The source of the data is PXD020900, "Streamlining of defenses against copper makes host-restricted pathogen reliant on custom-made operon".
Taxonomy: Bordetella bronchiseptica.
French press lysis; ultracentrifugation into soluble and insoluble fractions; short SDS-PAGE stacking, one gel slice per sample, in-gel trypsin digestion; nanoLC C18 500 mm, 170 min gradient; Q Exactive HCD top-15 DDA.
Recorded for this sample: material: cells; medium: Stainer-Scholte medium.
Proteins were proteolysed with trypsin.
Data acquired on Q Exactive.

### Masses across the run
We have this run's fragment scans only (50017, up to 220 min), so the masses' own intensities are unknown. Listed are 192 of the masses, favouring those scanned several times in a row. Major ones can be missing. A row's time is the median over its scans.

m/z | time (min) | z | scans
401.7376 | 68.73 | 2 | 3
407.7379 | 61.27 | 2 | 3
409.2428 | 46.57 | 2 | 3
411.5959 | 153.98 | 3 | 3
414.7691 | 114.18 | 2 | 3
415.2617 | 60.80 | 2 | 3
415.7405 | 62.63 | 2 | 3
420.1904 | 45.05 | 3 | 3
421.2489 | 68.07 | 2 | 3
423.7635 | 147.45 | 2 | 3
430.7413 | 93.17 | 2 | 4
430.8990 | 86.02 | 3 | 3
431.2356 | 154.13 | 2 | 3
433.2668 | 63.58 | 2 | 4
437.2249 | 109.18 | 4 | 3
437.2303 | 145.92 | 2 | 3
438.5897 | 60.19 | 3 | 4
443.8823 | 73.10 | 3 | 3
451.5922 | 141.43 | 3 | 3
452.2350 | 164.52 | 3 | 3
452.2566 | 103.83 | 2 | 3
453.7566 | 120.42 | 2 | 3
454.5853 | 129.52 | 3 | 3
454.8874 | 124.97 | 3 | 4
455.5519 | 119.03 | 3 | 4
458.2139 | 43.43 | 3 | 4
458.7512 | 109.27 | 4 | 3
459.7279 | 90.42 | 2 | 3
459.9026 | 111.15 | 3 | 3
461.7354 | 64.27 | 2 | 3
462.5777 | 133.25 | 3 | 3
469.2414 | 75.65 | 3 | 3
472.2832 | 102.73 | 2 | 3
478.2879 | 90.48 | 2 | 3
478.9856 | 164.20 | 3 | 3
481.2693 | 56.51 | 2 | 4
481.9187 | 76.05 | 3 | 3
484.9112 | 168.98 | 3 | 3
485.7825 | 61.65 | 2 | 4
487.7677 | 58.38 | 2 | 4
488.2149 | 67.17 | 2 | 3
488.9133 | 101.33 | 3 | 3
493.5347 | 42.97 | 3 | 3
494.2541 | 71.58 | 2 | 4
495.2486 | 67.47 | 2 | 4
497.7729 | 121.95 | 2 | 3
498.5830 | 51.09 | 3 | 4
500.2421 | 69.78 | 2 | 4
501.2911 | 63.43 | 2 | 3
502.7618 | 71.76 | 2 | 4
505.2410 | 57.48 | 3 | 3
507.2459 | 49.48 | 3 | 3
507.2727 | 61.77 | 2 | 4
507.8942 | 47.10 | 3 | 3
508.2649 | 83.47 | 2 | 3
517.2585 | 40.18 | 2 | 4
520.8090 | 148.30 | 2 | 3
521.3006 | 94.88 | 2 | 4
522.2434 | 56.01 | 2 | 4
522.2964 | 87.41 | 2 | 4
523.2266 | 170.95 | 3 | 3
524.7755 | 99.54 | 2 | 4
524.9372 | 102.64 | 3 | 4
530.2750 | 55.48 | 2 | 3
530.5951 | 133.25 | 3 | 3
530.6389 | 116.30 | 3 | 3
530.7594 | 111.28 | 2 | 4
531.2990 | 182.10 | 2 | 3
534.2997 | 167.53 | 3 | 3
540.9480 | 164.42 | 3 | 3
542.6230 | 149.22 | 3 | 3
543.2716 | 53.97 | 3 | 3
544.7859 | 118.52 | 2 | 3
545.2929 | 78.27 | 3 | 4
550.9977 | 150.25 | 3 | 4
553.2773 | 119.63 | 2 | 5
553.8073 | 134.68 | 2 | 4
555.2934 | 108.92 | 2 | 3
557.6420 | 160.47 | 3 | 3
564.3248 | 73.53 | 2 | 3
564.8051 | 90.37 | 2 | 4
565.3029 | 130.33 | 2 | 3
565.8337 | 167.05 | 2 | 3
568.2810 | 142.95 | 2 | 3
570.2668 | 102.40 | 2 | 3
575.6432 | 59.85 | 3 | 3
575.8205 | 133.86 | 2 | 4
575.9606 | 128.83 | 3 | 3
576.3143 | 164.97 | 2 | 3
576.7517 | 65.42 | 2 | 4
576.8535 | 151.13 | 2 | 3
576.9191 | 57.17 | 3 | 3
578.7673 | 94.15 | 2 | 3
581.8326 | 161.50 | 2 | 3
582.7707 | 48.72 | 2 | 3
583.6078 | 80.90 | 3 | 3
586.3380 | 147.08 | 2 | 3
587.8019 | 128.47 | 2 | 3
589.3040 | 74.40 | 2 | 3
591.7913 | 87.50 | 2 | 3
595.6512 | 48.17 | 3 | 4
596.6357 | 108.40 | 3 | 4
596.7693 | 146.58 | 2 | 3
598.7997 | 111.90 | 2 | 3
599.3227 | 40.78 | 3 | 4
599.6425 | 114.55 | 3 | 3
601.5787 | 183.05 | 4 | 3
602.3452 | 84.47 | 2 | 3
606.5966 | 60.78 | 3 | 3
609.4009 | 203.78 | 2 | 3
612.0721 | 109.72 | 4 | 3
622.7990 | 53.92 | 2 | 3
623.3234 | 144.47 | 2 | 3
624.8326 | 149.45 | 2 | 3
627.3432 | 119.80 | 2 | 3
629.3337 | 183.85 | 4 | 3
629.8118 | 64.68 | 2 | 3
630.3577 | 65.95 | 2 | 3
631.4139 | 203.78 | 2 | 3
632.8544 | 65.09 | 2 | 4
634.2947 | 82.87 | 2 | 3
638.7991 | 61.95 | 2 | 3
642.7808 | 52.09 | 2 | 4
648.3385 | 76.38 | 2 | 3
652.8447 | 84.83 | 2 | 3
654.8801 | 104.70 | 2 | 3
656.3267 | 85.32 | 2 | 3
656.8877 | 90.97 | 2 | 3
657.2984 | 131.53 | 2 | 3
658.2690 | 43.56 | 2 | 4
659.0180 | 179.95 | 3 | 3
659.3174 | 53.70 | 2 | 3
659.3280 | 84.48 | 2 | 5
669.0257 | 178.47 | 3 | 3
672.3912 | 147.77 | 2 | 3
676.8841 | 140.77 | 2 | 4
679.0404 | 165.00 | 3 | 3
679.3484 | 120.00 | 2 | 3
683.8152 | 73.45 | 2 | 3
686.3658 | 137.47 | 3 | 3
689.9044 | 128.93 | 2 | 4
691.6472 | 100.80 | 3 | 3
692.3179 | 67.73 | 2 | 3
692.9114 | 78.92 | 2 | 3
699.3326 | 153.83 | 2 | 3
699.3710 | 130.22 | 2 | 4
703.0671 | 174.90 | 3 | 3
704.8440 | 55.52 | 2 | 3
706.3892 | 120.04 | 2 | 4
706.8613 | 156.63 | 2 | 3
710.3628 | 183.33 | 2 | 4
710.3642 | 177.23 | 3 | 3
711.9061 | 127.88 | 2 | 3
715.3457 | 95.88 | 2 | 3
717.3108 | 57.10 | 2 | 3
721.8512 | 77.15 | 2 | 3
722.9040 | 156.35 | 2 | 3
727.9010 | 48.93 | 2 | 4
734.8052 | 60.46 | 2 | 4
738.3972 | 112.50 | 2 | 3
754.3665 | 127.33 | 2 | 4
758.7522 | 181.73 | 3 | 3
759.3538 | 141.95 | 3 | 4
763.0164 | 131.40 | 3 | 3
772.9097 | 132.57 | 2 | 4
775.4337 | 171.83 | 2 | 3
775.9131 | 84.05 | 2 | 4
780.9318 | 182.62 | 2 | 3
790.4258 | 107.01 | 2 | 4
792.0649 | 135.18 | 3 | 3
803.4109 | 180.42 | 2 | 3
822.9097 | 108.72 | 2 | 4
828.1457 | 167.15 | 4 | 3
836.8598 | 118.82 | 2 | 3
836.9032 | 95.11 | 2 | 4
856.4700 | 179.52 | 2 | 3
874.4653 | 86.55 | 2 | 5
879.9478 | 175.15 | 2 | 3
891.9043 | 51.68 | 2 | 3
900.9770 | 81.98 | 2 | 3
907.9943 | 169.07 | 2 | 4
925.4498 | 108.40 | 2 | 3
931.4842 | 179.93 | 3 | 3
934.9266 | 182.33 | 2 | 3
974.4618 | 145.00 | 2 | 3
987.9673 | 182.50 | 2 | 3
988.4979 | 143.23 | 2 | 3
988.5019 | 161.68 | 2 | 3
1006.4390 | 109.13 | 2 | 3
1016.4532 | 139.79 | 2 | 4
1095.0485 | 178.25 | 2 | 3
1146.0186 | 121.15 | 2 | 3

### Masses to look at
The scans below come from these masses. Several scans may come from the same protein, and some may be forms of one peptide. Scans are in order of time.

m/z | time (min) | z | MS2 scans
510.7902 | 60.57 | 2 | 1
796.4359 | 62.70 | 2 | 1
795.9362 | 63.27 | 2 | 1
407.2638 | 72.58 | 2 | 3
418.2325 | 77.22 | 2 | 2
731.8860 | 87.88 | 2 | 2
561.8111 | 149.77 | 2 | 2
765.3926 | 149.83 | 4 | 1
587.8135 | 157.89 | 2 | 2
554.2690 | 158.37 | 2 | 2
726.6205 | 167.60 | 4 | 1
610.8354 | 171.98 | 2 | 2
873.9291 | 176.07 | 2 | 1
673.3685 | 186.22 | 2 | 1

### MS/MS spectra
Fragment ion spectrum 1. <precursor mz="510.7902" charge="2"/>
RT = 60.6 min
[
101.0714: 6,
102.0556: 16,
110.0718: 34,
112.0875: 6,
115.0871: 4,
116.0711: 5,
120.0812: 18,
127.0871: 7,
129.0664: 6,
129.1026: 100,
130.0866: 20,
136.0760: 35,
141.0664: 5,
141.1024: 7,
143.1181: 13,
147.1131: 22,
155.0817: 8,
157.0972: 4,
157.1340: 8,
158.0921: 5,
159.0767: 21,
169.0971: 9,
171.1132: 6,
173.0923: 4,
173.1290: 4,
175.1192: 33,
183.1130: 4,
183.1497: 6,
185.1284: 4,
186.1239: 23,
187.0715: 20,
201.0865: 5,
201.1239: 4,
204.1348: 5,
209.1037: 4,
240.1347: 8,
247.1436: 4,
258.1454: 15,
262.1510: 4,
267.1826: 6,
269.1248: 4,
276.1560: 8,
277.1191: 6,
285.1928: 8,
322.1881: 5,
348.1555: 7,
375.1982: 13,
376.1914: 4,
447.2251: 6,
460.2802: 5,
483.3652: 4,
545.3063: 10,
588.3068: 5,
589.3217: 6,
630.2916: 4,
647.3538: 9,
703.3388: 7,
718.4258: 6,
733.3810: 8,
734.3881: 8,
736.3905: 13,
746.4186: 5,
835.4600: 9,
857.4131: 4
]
Annotated peaks:
- y1-H2O, 129.1026
- b2, 186.1239
- y1, 147.1131
- y1-NH3, 130.0866
- imm(F), 120.0812
- imm(E), 102.0556
- y2-H2O, 258.1454
- y6, 736.3905
- y7, 835.4600
- b2-NH3, 169.0971
- b3, 285.1928
- y2, 276.1560
- internal FEA, 348.1555
- internal VFEA, 447.2251
- b3-H2O, 267.1826
- y5, 589.3217
- y4, 460.2802
Putative IDs: {"GKVFEAIEK": 0.99}

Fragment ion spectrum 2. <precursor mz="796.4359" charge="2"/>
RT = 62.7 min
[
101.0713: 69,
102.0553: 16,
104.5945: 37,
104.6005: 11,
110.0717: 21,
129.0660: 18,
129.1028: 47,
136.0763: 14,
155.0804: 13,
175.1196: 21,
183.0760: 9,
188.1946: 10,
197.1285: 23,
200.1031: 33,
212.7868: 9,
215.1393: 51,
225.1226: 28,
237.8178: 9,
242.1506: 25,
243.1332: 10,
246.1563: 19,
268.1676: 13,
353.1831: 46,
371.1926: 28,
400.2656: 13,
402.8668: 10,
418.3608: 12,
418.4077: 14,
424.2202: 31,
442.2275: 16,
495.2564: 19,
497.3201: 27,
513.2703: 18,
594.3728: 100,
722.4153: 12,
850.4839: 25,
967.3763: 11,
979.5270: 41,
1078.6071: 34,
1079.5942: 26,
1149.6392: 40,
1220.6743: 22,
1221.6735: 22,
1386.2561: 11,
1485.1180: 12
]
Annotated peaks:
- y5, 594.3728
- imm(Q), 101.0713
- a2, 215.1393
- y1-H2O, 129.1028
- b3-H2O, 353.1831
- y8, 979.5270
- y10, 1149.6392
- y9, 1078.6071
- internal QA, 200.1031
- b4-H2O, 424.2202
- b2-H2O, 225.1226
- b3, 371.1926
- y4, 497.3201
- y7, 850.4839
- internal LQ, 242.1506
- y11 isotope, 1221.6735
- y11, 1220.6743
- b5-H2O, 495.2564
- b5, 513.2703
- b4, 442.2275
- a1, 102.0553
- y3, 400.2656
- y13-H2O^2+, 722.4153
- b2, 243.1332
Putative IDs: {"ELQAAVEQQPPPRK at M+1": 0.99}

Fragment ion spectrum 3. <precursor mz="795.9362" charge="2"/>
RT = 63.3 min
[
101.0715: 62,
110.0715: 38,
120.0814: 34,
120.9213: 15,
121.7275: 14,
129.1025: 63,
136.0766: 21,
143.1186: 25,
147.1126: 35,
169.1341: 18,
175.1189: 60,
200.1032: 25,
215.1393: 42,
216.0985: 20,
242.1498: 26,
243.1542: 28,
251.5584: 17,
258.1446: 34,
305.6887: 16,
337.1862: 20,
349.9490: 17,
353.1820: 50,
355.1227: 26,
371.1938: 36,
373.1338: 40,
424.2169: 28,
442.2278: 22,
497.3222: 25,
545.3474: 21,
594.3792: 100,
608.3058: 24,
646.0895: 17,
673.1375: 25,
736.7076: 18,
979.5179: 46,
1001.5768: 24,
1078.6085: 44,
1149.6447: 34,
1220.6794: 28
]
Annotated peaks:
- y5, 594.3792
- y1-H2O, 129.1025
- imm(Q), 101.0715
- b3-H2O, 353.1820
- y8, 979.5179
- y9, 1078.6085
- a2, 215.1393
- b3, 371.1938
- y1, 147.1126
- y10, 1149.6447
- b4-H2O, 424.2169
- y11, 1220.6794
- internal AAV, 242.1498
- y4, 497.3222
- b4, 442.2278
Putative IDs: {"ELQAAVEQQPPPRK": 0.99}

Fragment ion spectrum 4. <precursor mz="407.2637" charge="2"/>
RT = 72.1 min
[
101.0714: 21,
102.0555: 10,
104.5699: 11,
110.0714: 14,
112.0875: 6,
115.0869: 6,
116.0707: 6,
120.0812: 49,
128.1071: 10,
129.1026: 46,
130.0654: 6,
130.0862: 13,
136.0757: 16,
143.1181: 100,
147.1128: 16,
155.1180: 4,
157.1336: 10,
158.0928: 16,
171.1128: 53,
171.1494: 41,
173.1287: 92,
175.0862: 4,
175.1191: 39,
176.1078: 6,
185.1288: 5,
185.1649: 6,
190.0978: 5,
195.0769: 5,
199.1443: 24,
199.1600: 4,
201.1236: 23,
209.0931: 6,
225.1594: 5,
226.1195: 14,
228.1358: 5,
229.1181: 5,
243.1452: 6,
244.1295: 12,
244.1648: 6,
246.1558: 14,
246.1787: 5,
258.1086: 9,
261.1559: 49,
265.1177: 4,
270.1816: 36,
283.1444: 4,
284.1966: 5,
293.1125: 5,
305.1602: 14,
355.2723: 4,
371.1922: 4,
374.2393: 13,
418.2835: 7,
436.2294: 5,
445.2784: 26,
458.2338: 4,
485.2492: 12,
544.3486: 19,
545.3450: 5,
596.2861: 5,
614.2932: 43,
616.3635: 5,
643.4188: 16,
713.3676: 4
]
Annotated peaks:
- a2, 143.1181
- b2, 171.1128
- y2, 261.1559
- y1-H2O, 129.1026
- b3, 270.1816
- y4, 445.2784
- y5, 544.3486
- y1, 147.1128
- y6, 643.4188
- y1-NH3, 130.0862
- y3, 374.2393
- y2-NH3, 244.1295
- y2-H2O, 243.1452
- internal VAI, 284.1966
Putative IDs: {"AVVVAINK": 0.99}

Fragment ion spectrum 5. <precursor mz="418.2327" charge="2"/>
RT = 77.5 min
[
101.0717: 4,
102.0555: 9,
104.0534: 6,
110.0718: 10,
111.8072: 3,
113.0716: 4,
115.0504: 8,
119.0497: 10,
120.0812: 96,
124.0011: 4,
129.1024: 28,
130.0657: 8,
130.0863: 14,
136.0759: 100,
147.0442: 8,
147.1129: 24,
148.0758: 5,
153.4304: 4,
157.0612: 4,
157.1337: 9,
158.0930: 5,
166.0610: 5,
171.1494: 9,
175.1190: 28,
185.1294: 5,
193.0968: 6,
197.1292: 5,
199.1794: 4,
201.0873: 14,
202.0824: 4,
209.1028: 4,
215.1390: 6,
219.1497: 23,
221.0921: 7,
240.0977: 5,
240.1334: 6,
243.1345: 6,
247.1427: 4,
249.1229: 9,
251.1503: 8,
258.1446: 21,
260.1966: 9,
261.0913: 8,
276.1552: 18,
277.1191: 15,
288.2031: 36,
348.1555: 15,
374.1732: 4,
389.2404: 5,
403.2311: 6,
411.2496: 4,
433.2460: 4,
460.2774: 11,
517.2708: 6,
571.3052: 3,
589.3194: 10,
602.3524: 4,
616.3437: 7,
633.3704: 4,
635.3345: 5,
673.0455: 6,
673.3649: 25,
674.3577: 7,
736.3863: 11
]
Against scan 1, this peptide measures about 185.12 Da lighter. The peaks in common include scan 1's y1, y2, y4, y5 and y6.
Annotated peaks:
- imm(F), 120.0812
- y1-H2O, 129.1024
- y1, 147.1129
- a2, 219.1497
- y2-H2O, 258.1446
- y2, 276.1552
- internal FEA, 348.1555
- y1-NH3, 130.0863
- y6, 736.3863
- y4, 460.2774
- y5, 589.3194
- imm(E), 102.0555
- y3, 389.2404
- b2, 247.1427
- y5-H2O, 571.3052
Putative IDs: {"VFEAIEK": 0.99}
Looks chimeric with: YGVNDLR/2 at m/z 418.72, with y1 175.1190, b2 221.0921, y2 288.2031, y3 403.2311, y4 517.2708, y5 616.3437, y6 673.3649

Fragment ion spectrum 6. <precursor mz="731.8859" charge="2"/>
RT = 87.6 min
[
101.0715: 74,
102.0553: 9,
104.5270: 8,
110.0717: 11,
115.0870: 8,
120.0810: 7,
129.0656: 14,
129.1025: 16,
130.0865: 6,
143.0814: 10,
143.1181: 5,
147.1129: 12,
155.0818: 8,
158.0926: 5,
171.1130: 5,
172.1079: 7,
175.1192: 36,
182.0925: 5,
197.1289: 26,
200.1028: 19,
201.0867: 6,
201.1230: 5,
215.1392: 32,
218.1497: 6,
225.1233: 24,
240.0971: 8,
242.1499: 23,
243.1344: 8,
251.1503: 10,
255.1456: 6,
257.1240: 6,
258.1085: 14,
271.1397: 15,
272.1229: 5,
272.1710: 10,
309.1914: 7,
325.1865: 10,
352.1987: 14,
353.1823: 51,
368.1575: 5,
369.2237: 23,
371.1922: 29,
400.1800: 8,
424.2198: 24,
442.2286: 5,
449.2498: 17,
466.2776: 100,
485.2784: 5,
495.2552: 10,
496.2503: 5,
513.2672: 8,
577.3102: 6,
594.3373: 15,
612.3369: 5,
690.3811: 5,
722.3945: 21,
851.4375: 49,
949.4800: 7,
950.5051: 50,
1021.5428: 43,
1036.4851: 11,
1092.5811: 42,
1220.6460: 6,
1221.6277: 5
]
Against scan 3, the neutral mass is about 128.10 Da lighter. Shared peaks include scan 3's b3 and b4. Moved by the same mass: scan 3's y4 to 369.2237 (y3 here), y5 to 466.2776 (y4 here), y9 to 950.5051 (y8 here), y10 to 1021.5428 (y9 here), y11 to 1092.5811 (y10 here).
Annotated peaks:
- y4, 466.2776
- imm(Q), 101.0715
- b3-H2O, 353.1823
- y8, 950.5051
- y7, 851.4375
- y9, 1021.5428
- y10, 1092.5811
- y1, 175.1192
- a2, 215.1392
- b3, 371.1922
- b4-H2O, 424.2198
- b2-H2O, 225.1233
- y3, 369.2237
- internal LQ, 242.1499
- y6, 722.3945
- internal QA, 200.1028
- y4-NH3, 449.2498
- internal QAA, 271.1397
- y5, 594.3373
- internal EQ, 258.1085
- y3-NH3, 352.1987
- internal AA, 143.0814
- b5-H2O, 495.2552
- y2, 272.1710
- a1, 102.0553
- b2, 243.1344
- b5, 513.2672
- internal AA-CO, 115.0870
- internal EQ-H2O, 240.0971
- internal QA-CO, 172.1079
- y2-NH3, 255.1456
- y11, 1220.6460
- internal QQ, 257.1240
- y5-NH3, 577.3102
- b4, 442.2286
- internal AV-CO, 143.1181
- y1-NH3, 158.0926
- b6, 612.3369
- internal AV, 171.1130
Putative IDs: {"ELQAAVEQQPPPR": 0.99}

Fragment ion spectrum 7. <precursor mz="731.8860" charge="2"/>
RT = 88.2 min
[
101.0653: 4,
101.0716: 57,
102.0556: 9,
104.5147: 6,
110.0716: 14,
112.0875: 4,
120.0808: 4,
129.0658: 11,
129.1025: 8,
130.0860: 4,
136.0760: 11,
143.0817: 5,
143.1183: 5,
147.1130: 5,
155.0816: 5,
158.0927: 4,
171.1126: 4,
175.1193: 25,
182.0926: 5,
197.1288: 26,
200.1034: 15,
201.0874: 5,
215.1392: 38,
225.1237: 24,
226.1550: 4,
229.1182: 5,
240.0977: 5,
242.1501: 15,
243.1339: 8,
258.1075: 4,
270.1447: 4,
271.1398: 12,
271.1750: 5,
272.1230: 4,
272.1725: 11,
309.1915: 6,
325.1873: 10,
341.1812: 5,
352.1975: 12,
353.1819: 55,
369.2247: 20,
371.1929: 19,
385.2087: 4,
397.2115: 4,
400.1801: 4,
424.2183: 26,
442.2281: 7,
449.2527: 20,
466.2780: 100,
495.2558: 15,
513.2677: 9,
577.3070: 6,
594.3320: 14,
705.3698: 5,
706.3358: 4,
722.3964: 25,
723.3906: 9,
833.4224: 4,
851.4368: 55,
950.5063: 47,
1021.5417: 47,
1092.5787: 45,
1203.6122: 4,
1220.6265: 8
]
Same precursor as scan 6. The peaks in common include that scan's y3, y4, y5, y6, y7, y8, y9 and y10.
Annotated peaks:
- y4, 466.2780
- imm(Q), 101.0716
- b3-H2O, 353.1819
- y7, 851.4368
- y9, 1021.5417
- y8, 950.5063
- y10, 1092.5787
- a2, 215.1392
- b4-H2O, 424.2183
- y6, 722.3964
- y1, 175.1193
- b2-H2O, 225.1237
- y3, 369.2247
- y4-NH3, 449.2527
- b3, 371.1929
- internal LQ, 242.1501
- internal QA, 200.1034
- b5-H2O, 495.2558
- y5, 594.3320
- y3-NH3, 352.1975
- internal QAA, 271.1398
- y2, 272.1725
- b5, 513.2677
- a1, 102.0556
- b2, 243.1339
- b4, 442.2281
- y5-NH3, 577.3070
- internal AA, 143.0817
- internal VE, 229.1182
- y6-NH3, 705.3698
- internal EQ-H2O, 240.0977
- internal AV-CO, 143.1183
- internal EQ, 258.1075
- imm(R-NH3), 112.0875
- y11-NH3, 1203.6122
- internal AV, 171.1126
- y7-H2O, 833.4224
- y1-NH3, 158.0927
Putative IDs: {"ELQAAVEQQPPPR": 0.99}

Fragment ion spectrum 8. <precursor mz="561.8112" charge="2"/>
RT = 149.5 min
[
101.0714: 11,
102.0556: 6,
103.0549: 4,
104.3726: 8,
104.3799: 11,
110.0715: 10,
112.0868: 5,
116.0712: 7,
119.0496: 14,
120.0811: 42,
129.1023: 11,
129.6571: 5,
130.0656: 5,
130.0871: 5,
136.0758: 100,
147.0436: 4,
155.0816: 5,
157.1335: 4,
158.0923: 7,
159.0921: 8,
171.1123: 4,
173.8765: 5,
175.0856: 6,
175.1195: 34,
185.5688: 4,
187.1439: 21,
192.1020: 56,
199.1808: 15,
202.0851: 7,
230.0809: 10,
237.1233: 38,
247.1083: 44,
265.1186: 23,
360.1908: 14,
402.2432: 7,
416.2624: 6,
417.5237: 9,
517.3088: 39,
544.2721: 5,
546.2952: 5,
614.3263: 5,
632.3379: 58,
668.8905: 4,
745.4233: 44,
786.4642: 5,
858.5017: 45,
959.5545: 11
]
Annotated peaks:
- imm(Y), 136.0758
- y6, 632.3379
- y8, 858.5017
- y7, 745.4233
- b2-H2O, 247.1083
- y5, 517.3088
- a2, 237.1233
- y1, 175.1195
- b2, 265.1186
- b3-H2O, 360.1908
- y9, 959.5545
- y1-NH3, 158.0923
- y4, 416.2624
- y6-H2O, 614.3263
- imm(R-NH3), 112.0868
- internal GL, 171.1123
Putative IDs: {"YTLIDTAGLR": 0.99}

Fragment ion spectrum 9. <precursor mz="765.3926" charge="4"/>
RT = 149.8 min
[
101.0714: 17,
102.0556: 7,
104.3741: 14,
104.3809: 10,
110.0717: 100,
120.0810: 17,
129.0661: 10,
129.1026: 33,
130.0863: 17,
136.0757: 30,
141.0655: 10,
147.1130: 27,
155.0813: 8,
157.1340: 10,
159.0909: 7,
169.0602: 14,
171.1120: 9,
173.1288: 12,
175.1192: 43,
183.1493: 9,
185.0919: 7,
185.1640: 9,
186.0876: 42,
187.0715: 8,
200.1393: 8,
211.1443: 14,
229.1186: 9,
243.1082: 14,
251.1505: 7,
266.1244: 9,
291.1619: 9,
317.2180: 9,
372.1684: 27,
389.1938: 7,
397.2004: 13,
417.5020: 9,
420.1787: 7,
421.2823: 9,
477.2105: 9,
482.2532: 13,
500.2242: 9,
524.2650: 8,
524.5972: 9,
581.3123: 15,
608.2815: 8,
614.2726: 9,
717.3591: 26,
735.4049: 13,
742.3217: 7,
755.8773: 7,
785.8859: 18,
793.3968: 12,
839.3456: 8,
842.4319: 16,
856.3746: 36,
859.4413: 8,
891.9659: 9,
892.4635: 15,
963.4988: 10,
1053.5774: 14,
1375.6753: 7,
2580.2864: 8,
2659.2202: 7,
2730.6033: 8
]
Annotated peaks:
- imm(H), 110.0717
- y1, 175.1192
- internal QG, 186.0876
- b8, 856.3746
- imm(Y), 136.0757
- b3, 372.1684
- y13^2+, 717.3591
- y14^2+, 785.8859
- imm(Q), 101.0714
- y15^2+, 842.4319
- y4, 581.3123
- y7, 892.4635
- y19^2+, 1053.5774
- internal PL, 211.1443
- internal QN, 243.1082
- y8^2+, 482.2532
- y6^2+, 397.2004
- y6, 793.3968
- y8, 963.4988
- y16^2+, 891.9659
- internal HQ, 266.1244
- b4, 500.2242
- y4^2+, 291.1619
- internal PPLI, 421.2823
- internal LD, 229.1186
- y14^3+ isotope, 524.5972
- b6, 614.2726
- internal PL-CO, 183.1493
- b9^2+, 477.2105
- internal AV, 171.1120
- y14^3+, 524.2650
- b8-NH3, 839.3456
- internal DA, 187.0715
- b8-NH3^2+, 420.1787
- b7, 742.3217
- internal IH, 251.1505
Putative IDs: {"YAHQGGQNPPLIVIHGNALDAVPDSYRR": 0.99}

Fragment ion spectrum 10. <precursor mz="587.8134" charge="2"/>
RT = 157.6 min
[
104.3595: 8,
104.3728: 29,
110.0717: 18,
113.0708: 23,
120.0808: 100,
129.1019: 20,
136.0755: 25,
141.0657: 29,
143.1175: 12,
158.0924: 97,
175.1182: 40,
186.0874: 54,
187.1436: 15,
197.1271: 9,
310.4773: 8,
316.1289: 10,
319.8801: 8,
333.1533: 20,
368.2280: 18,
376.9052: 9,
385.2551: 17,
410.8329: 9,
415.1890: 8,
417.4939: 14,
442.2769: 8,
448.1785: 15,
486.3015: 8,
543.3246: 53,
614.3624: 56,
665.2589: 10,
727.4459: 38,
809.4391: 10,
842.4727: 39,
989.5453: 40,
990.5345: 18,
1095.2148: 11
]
Annotated peaks:
- imm(F), 120.0808
- a2, 158.0924
- y6, 614.3624
- b2, 186.0874
- y5, 543.3246
- y9, 989.5453
- y1, 175.1182
- y8, 842.4727
- y7, 727.4459
- b3, 333.1533
- y3-NH3, 368.2280
- y3, 385.2551
- b4, 448.1785
- b3-NH3, 316.1289
- y4, 486.3015
Putative IDs: {"NAFDLAGTPLR": 0.99}

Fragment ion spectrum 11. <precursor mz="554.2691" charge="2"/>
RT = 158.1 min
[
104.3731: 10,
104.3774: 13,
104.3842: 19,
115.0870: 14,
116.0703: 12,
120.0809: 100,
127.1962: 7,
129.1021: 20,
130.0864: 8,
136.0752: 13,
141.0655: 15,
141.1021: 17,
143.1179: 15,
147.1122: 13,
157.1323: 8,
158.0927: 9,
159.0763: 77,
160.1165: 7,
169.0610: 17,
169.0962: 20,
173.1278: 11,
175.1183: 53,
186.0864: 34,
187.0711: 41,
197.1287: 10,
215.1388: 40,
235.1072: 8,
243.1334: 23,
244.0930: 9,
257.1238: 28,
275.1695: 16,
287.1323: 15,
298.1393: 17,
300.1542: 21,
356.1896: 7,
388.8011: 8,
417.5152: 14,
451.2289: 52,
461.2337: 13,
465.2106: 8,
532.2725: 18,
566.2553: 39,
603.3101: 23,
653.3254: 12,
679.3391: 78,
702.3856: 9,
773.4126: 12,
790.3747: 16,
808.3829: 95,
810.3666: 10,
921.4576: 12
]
Annotated peaks:
- imm(F), 120.0809
- y6, 808.3829
- y5, 679.3391
- a2, 159.0763
- y1, 175.1183
- y3, 451.2289
- b2, 187.0711
- internal IE-CO, 215.1388
- y4, 566.2553
- internal IE, 243.1334
- b3, 300.1542
- b2-H2O, 169.0610
- y6-H2O, 790.3747
- y2-NH3, 287.1323
- y7^2+, 461.2337
- y7, 921.4576
- y1-NH3, 158.0927
Putative IDs: {"DAIEIDFER": 0.99}

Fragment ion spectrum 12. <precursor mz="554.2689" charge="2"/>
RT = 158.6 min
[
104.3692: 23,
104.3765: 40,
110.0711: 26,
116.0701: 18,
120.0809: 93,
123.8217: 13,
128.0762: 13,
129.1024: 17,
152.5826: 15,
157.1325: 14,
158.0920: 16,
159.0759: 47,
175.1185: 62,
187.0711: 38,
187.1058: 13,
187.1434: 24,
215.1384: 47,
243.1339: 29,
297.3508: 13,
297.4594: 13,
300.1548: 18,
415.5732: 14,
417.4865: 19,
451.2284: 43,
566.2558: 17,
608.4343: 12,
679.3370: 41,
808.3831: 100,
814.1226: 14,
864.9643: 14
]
Same precursor as scan 11. Shared peaks include scan 11's b2, b3, y1, y3, y4, y5 and y6.
Annotated peaks:
- y6, 808.3831
- imm(F), 120.0809
- y1, 175.1185
- a2, 159.0759
- internal IE-CO, 215.1384
- y3, 451.2284
- y5, 679.3370
- b2, 187.0711
- internal IE, 243.1339
- b3, 300.1548
- y4, 566.2558
- y1-NH3, 158.0920
Putative IDs: {"DAIEIDFER": 0.99}

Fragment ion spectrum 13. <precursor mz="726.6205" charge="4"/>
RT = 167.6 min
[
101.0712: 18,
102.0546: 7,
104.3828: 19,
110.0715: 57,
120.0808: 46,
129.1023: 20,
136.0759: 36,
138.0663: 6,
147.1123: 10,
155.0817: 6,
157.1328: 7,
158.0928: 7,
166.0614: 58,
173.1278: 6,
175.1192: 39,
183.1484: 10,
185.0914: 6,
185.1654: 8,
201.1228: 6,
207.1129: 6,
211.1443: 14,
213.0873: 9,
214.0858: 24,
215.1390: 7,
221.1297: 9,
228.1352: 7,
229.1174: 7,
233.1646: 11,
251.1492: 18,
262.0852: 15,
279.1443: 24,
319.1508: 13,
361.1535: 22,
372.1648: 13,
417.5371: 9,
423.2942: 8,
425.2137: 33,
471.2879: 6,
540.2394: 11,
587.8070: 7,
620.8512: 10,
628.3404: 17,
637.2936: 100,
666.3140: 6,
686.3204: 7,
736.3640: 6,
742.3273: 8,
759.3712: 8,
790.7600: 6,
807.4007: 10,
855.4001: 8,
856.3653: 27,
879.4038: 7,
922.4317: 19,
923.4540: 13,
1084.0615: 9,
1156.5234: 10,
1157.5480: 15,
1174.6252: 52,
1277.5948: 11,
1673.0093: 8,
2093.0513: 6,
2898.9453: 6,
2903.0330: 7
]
Annotated peaks:
- y5, 637.2936
- imm(H), 110.0715
- y1, 175.1192
- imm(Y), 136.0759
- y3, 425.2137
- b8, 856.3653
- y8, 922.4317
- imm(Q), 101.0712
- b3, 372.1648
- y5^2+, 319.1508
- y4, 540.2394
- y7, 807.4007
- b21^2+, 1084.0615
- internal PLIV, 423.2942
- b7, 742.3273
- y1-NH3, 158.0928
- y6, 736.3640
- a2, 207.1129
Putative IDs: {"YAHQGGQNPPLIVIHGNALDAVPDSYR at M+1": 0.90}

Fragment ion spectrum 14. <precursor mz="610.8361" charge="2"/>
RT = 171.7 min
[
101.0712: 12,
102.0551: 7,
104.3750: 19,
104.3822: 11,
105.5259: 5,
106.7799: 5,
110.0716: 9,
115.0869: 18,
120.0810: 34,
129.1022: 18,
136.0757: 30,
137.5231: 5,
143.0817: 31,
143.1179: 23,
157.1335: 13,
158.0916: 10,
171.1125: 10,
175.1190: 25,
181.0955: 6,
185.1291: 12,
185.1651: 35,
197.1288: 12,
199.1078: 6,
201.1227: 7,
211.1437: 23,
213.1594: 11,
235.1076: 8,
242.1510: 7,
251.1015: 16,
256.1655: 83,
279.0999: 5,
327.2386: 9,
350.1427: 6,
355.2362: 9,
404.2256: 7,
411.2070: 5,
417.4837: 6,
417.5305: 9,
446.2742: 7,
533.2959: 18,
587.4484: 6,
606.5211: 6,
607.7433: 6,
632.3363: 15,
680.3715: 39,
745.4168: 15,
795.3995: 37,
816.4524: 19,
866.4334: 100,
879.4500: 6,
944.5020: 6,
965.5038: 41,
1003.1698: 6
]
Annotated peaks:
- y8, 866.4334
- b3, 256.1655
- y9, 965.5038
- y6, 680.3715
- y7, 795.3995
- internal LV-CO, 185.1651
- imm(F), 120.0810
- b2, 143.0817
- y1, 175.1190
- internal VA-CO, 143.1179
- a2, 115.0869
- internal AL-CO, 157.1335
- internal AL, 185.1291
- internal LV, 213.1594
- y1-NH3, 158.0916
- internal VA, 171.1125
- a4, 327.2386
- b4, 355.2362
- internal FS, 235.1076
- y4, 446.2742
Putative IDs: {"AALVADFSGLTR": 0.99}

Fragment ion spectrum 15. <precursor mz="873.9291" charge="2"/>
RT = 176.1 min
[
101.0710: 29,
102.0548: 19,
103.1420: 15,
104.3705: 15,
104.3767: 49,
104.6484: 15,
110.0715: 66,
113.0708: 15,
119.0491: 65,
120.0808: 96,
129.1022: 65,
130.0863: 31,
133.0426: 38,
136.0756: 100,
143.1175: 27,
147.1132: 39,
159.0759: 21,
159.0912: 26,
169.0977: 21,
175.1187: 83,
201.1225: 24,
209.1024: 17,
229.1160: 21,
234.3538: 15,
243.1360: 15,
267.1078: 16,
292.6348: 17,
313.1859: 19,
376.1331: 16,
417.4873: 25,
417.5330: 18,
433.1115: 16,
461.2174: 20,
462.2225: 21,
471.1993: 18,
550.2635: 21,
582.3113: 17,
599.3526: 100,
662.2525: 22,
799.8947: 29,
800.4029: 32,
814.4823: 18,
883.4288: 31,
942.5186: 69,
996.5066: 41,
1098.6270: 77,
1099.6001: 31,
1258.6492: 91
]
Annotated peaks:
- y5, 599.3526
- y11, 1258.6492
- y1, 175.1187
- y10, 1098.6270
- y8, 942.5186
- imm(C(cam)), 133.0426
- b2, 159.0759
- imm(E), 102.0548
- b5-H2O, 471.1993
- b4, 376.1331
Putative IDs: {"TGC[Carbamidomethyl]GLC[Carbamidomethyl]GVETLPEVVR": 0.90}

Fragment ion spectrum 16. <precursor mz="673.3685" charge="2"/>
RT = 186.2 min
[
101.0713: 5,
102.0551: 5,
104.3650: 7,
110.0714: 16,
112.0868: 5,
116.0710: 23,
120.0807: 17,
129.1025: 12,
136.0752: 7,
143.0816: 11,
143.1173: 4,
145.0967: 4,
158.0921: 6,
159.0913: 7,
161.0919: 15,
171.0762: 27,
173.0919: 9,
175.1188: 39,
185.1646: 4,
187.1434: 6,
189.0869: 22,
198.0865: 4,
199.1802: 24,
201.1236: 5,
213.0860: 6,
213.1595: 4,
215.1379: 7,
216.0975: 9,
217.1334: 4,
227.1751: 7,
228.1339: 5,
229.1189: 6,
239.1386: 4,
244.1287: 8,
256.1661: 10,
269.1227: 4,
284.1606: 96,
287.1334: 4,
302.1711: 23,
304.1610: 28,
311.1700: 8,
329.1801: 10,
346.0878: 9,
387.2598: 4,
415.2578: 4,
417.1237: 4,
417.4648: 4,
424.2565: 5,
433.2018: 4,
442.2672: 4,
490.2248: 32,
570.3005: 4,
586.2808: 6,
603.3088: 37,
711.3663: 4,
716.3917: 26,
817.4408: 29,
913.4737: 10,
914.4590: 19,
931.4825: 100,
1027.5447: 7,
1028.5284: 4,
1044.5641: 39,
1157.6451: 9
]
Annotated peaks:
- y8, 931.4825
- b3-H2O, 284.1606
- y9, 1044.5641
- y1, 175.1188
- y5, 603.3088
- y4, 490.2248
- y7, 817.4408
- y2, 304.1610
- b2-H2O, 171.0762
- y6, 716.3917
- internal LI-CO, 199.1802
- b3, 302.1711
- b2, 189.0869
- y8-NH3, 914.4590
- a2, 161.0919
- y8-H2O, 913.4737
- internal INT, 329.1801
- internal NT, 216.0975
- y10, 1157.6451
- internal INT-H2O, 311.1700
- internal TL, 215.1379
- internal LI, 227.1751
- y9-NH3, 1027.5447
- internal TL-CO, 187.1434
- y5-NH3, 586.2808
- y1-NH3, 158.0921
- imm(R-NH3), 112.0868
- imm(E), 102.0551
- internal IN, 228.1339
- internal NT-H2O, 198.0865
- y2-NH3, 287.1334
- y3, 433.2018
- a4, 387.2598
- b4, 415.2578
- internal TLIN, 442.2672
Putative IDs: {"STLINTLLGEER": 0.99}

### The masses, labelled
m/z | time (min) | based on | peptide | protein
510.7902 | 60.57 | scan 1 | GKVFEAIEK | der
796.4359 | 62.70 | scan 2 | ELQAAVEQQPPPRK at M+1 | der
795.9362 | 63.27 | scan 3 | ELQAAVEQQPPPRK | der
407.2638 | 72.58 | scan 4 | AVVVAINK | der
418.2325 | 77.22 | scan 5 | VFEAIEK | der
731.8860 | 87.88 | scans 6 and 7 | ELQAAVEQQPPPR | der
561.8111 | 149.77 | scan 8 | YTLIDTAGLR | der
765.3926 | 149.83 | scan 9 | YAHQGGQNPPLIVIHGNALDAVPDSYRR | der
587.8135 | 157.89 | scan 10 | NAFDLAGTPLR | der
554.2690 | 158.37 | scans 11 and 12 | DAIEIDFER | der
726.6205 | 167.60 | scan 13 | YAHQGGQNPPLIVIHGNALDAVPDSYR at M+1 | der
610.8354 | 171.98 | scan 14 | AALVADFSGLTR | der
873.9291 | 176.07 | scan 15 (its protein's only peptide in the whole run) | TGC[Carbamidomethyl]GLC[Carbamidomethyl]GVETLPEVVR | fdhD (rests on one peptide)
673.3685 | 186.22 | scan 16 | STLINTLLGEER | der

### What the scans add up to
- Scans 1, 2, 3, 4, 5, 6, 7, 8, 9, 10, 11, 12, 13, 14 and 16: 12 peptides of GTPase Der (der, Q7WHN4). These scans cover residues 29-40, 199-210, 222-230, 235-244, 247-255, 298-305, 370-383, 392-419 and 427-437 of its 451 residues.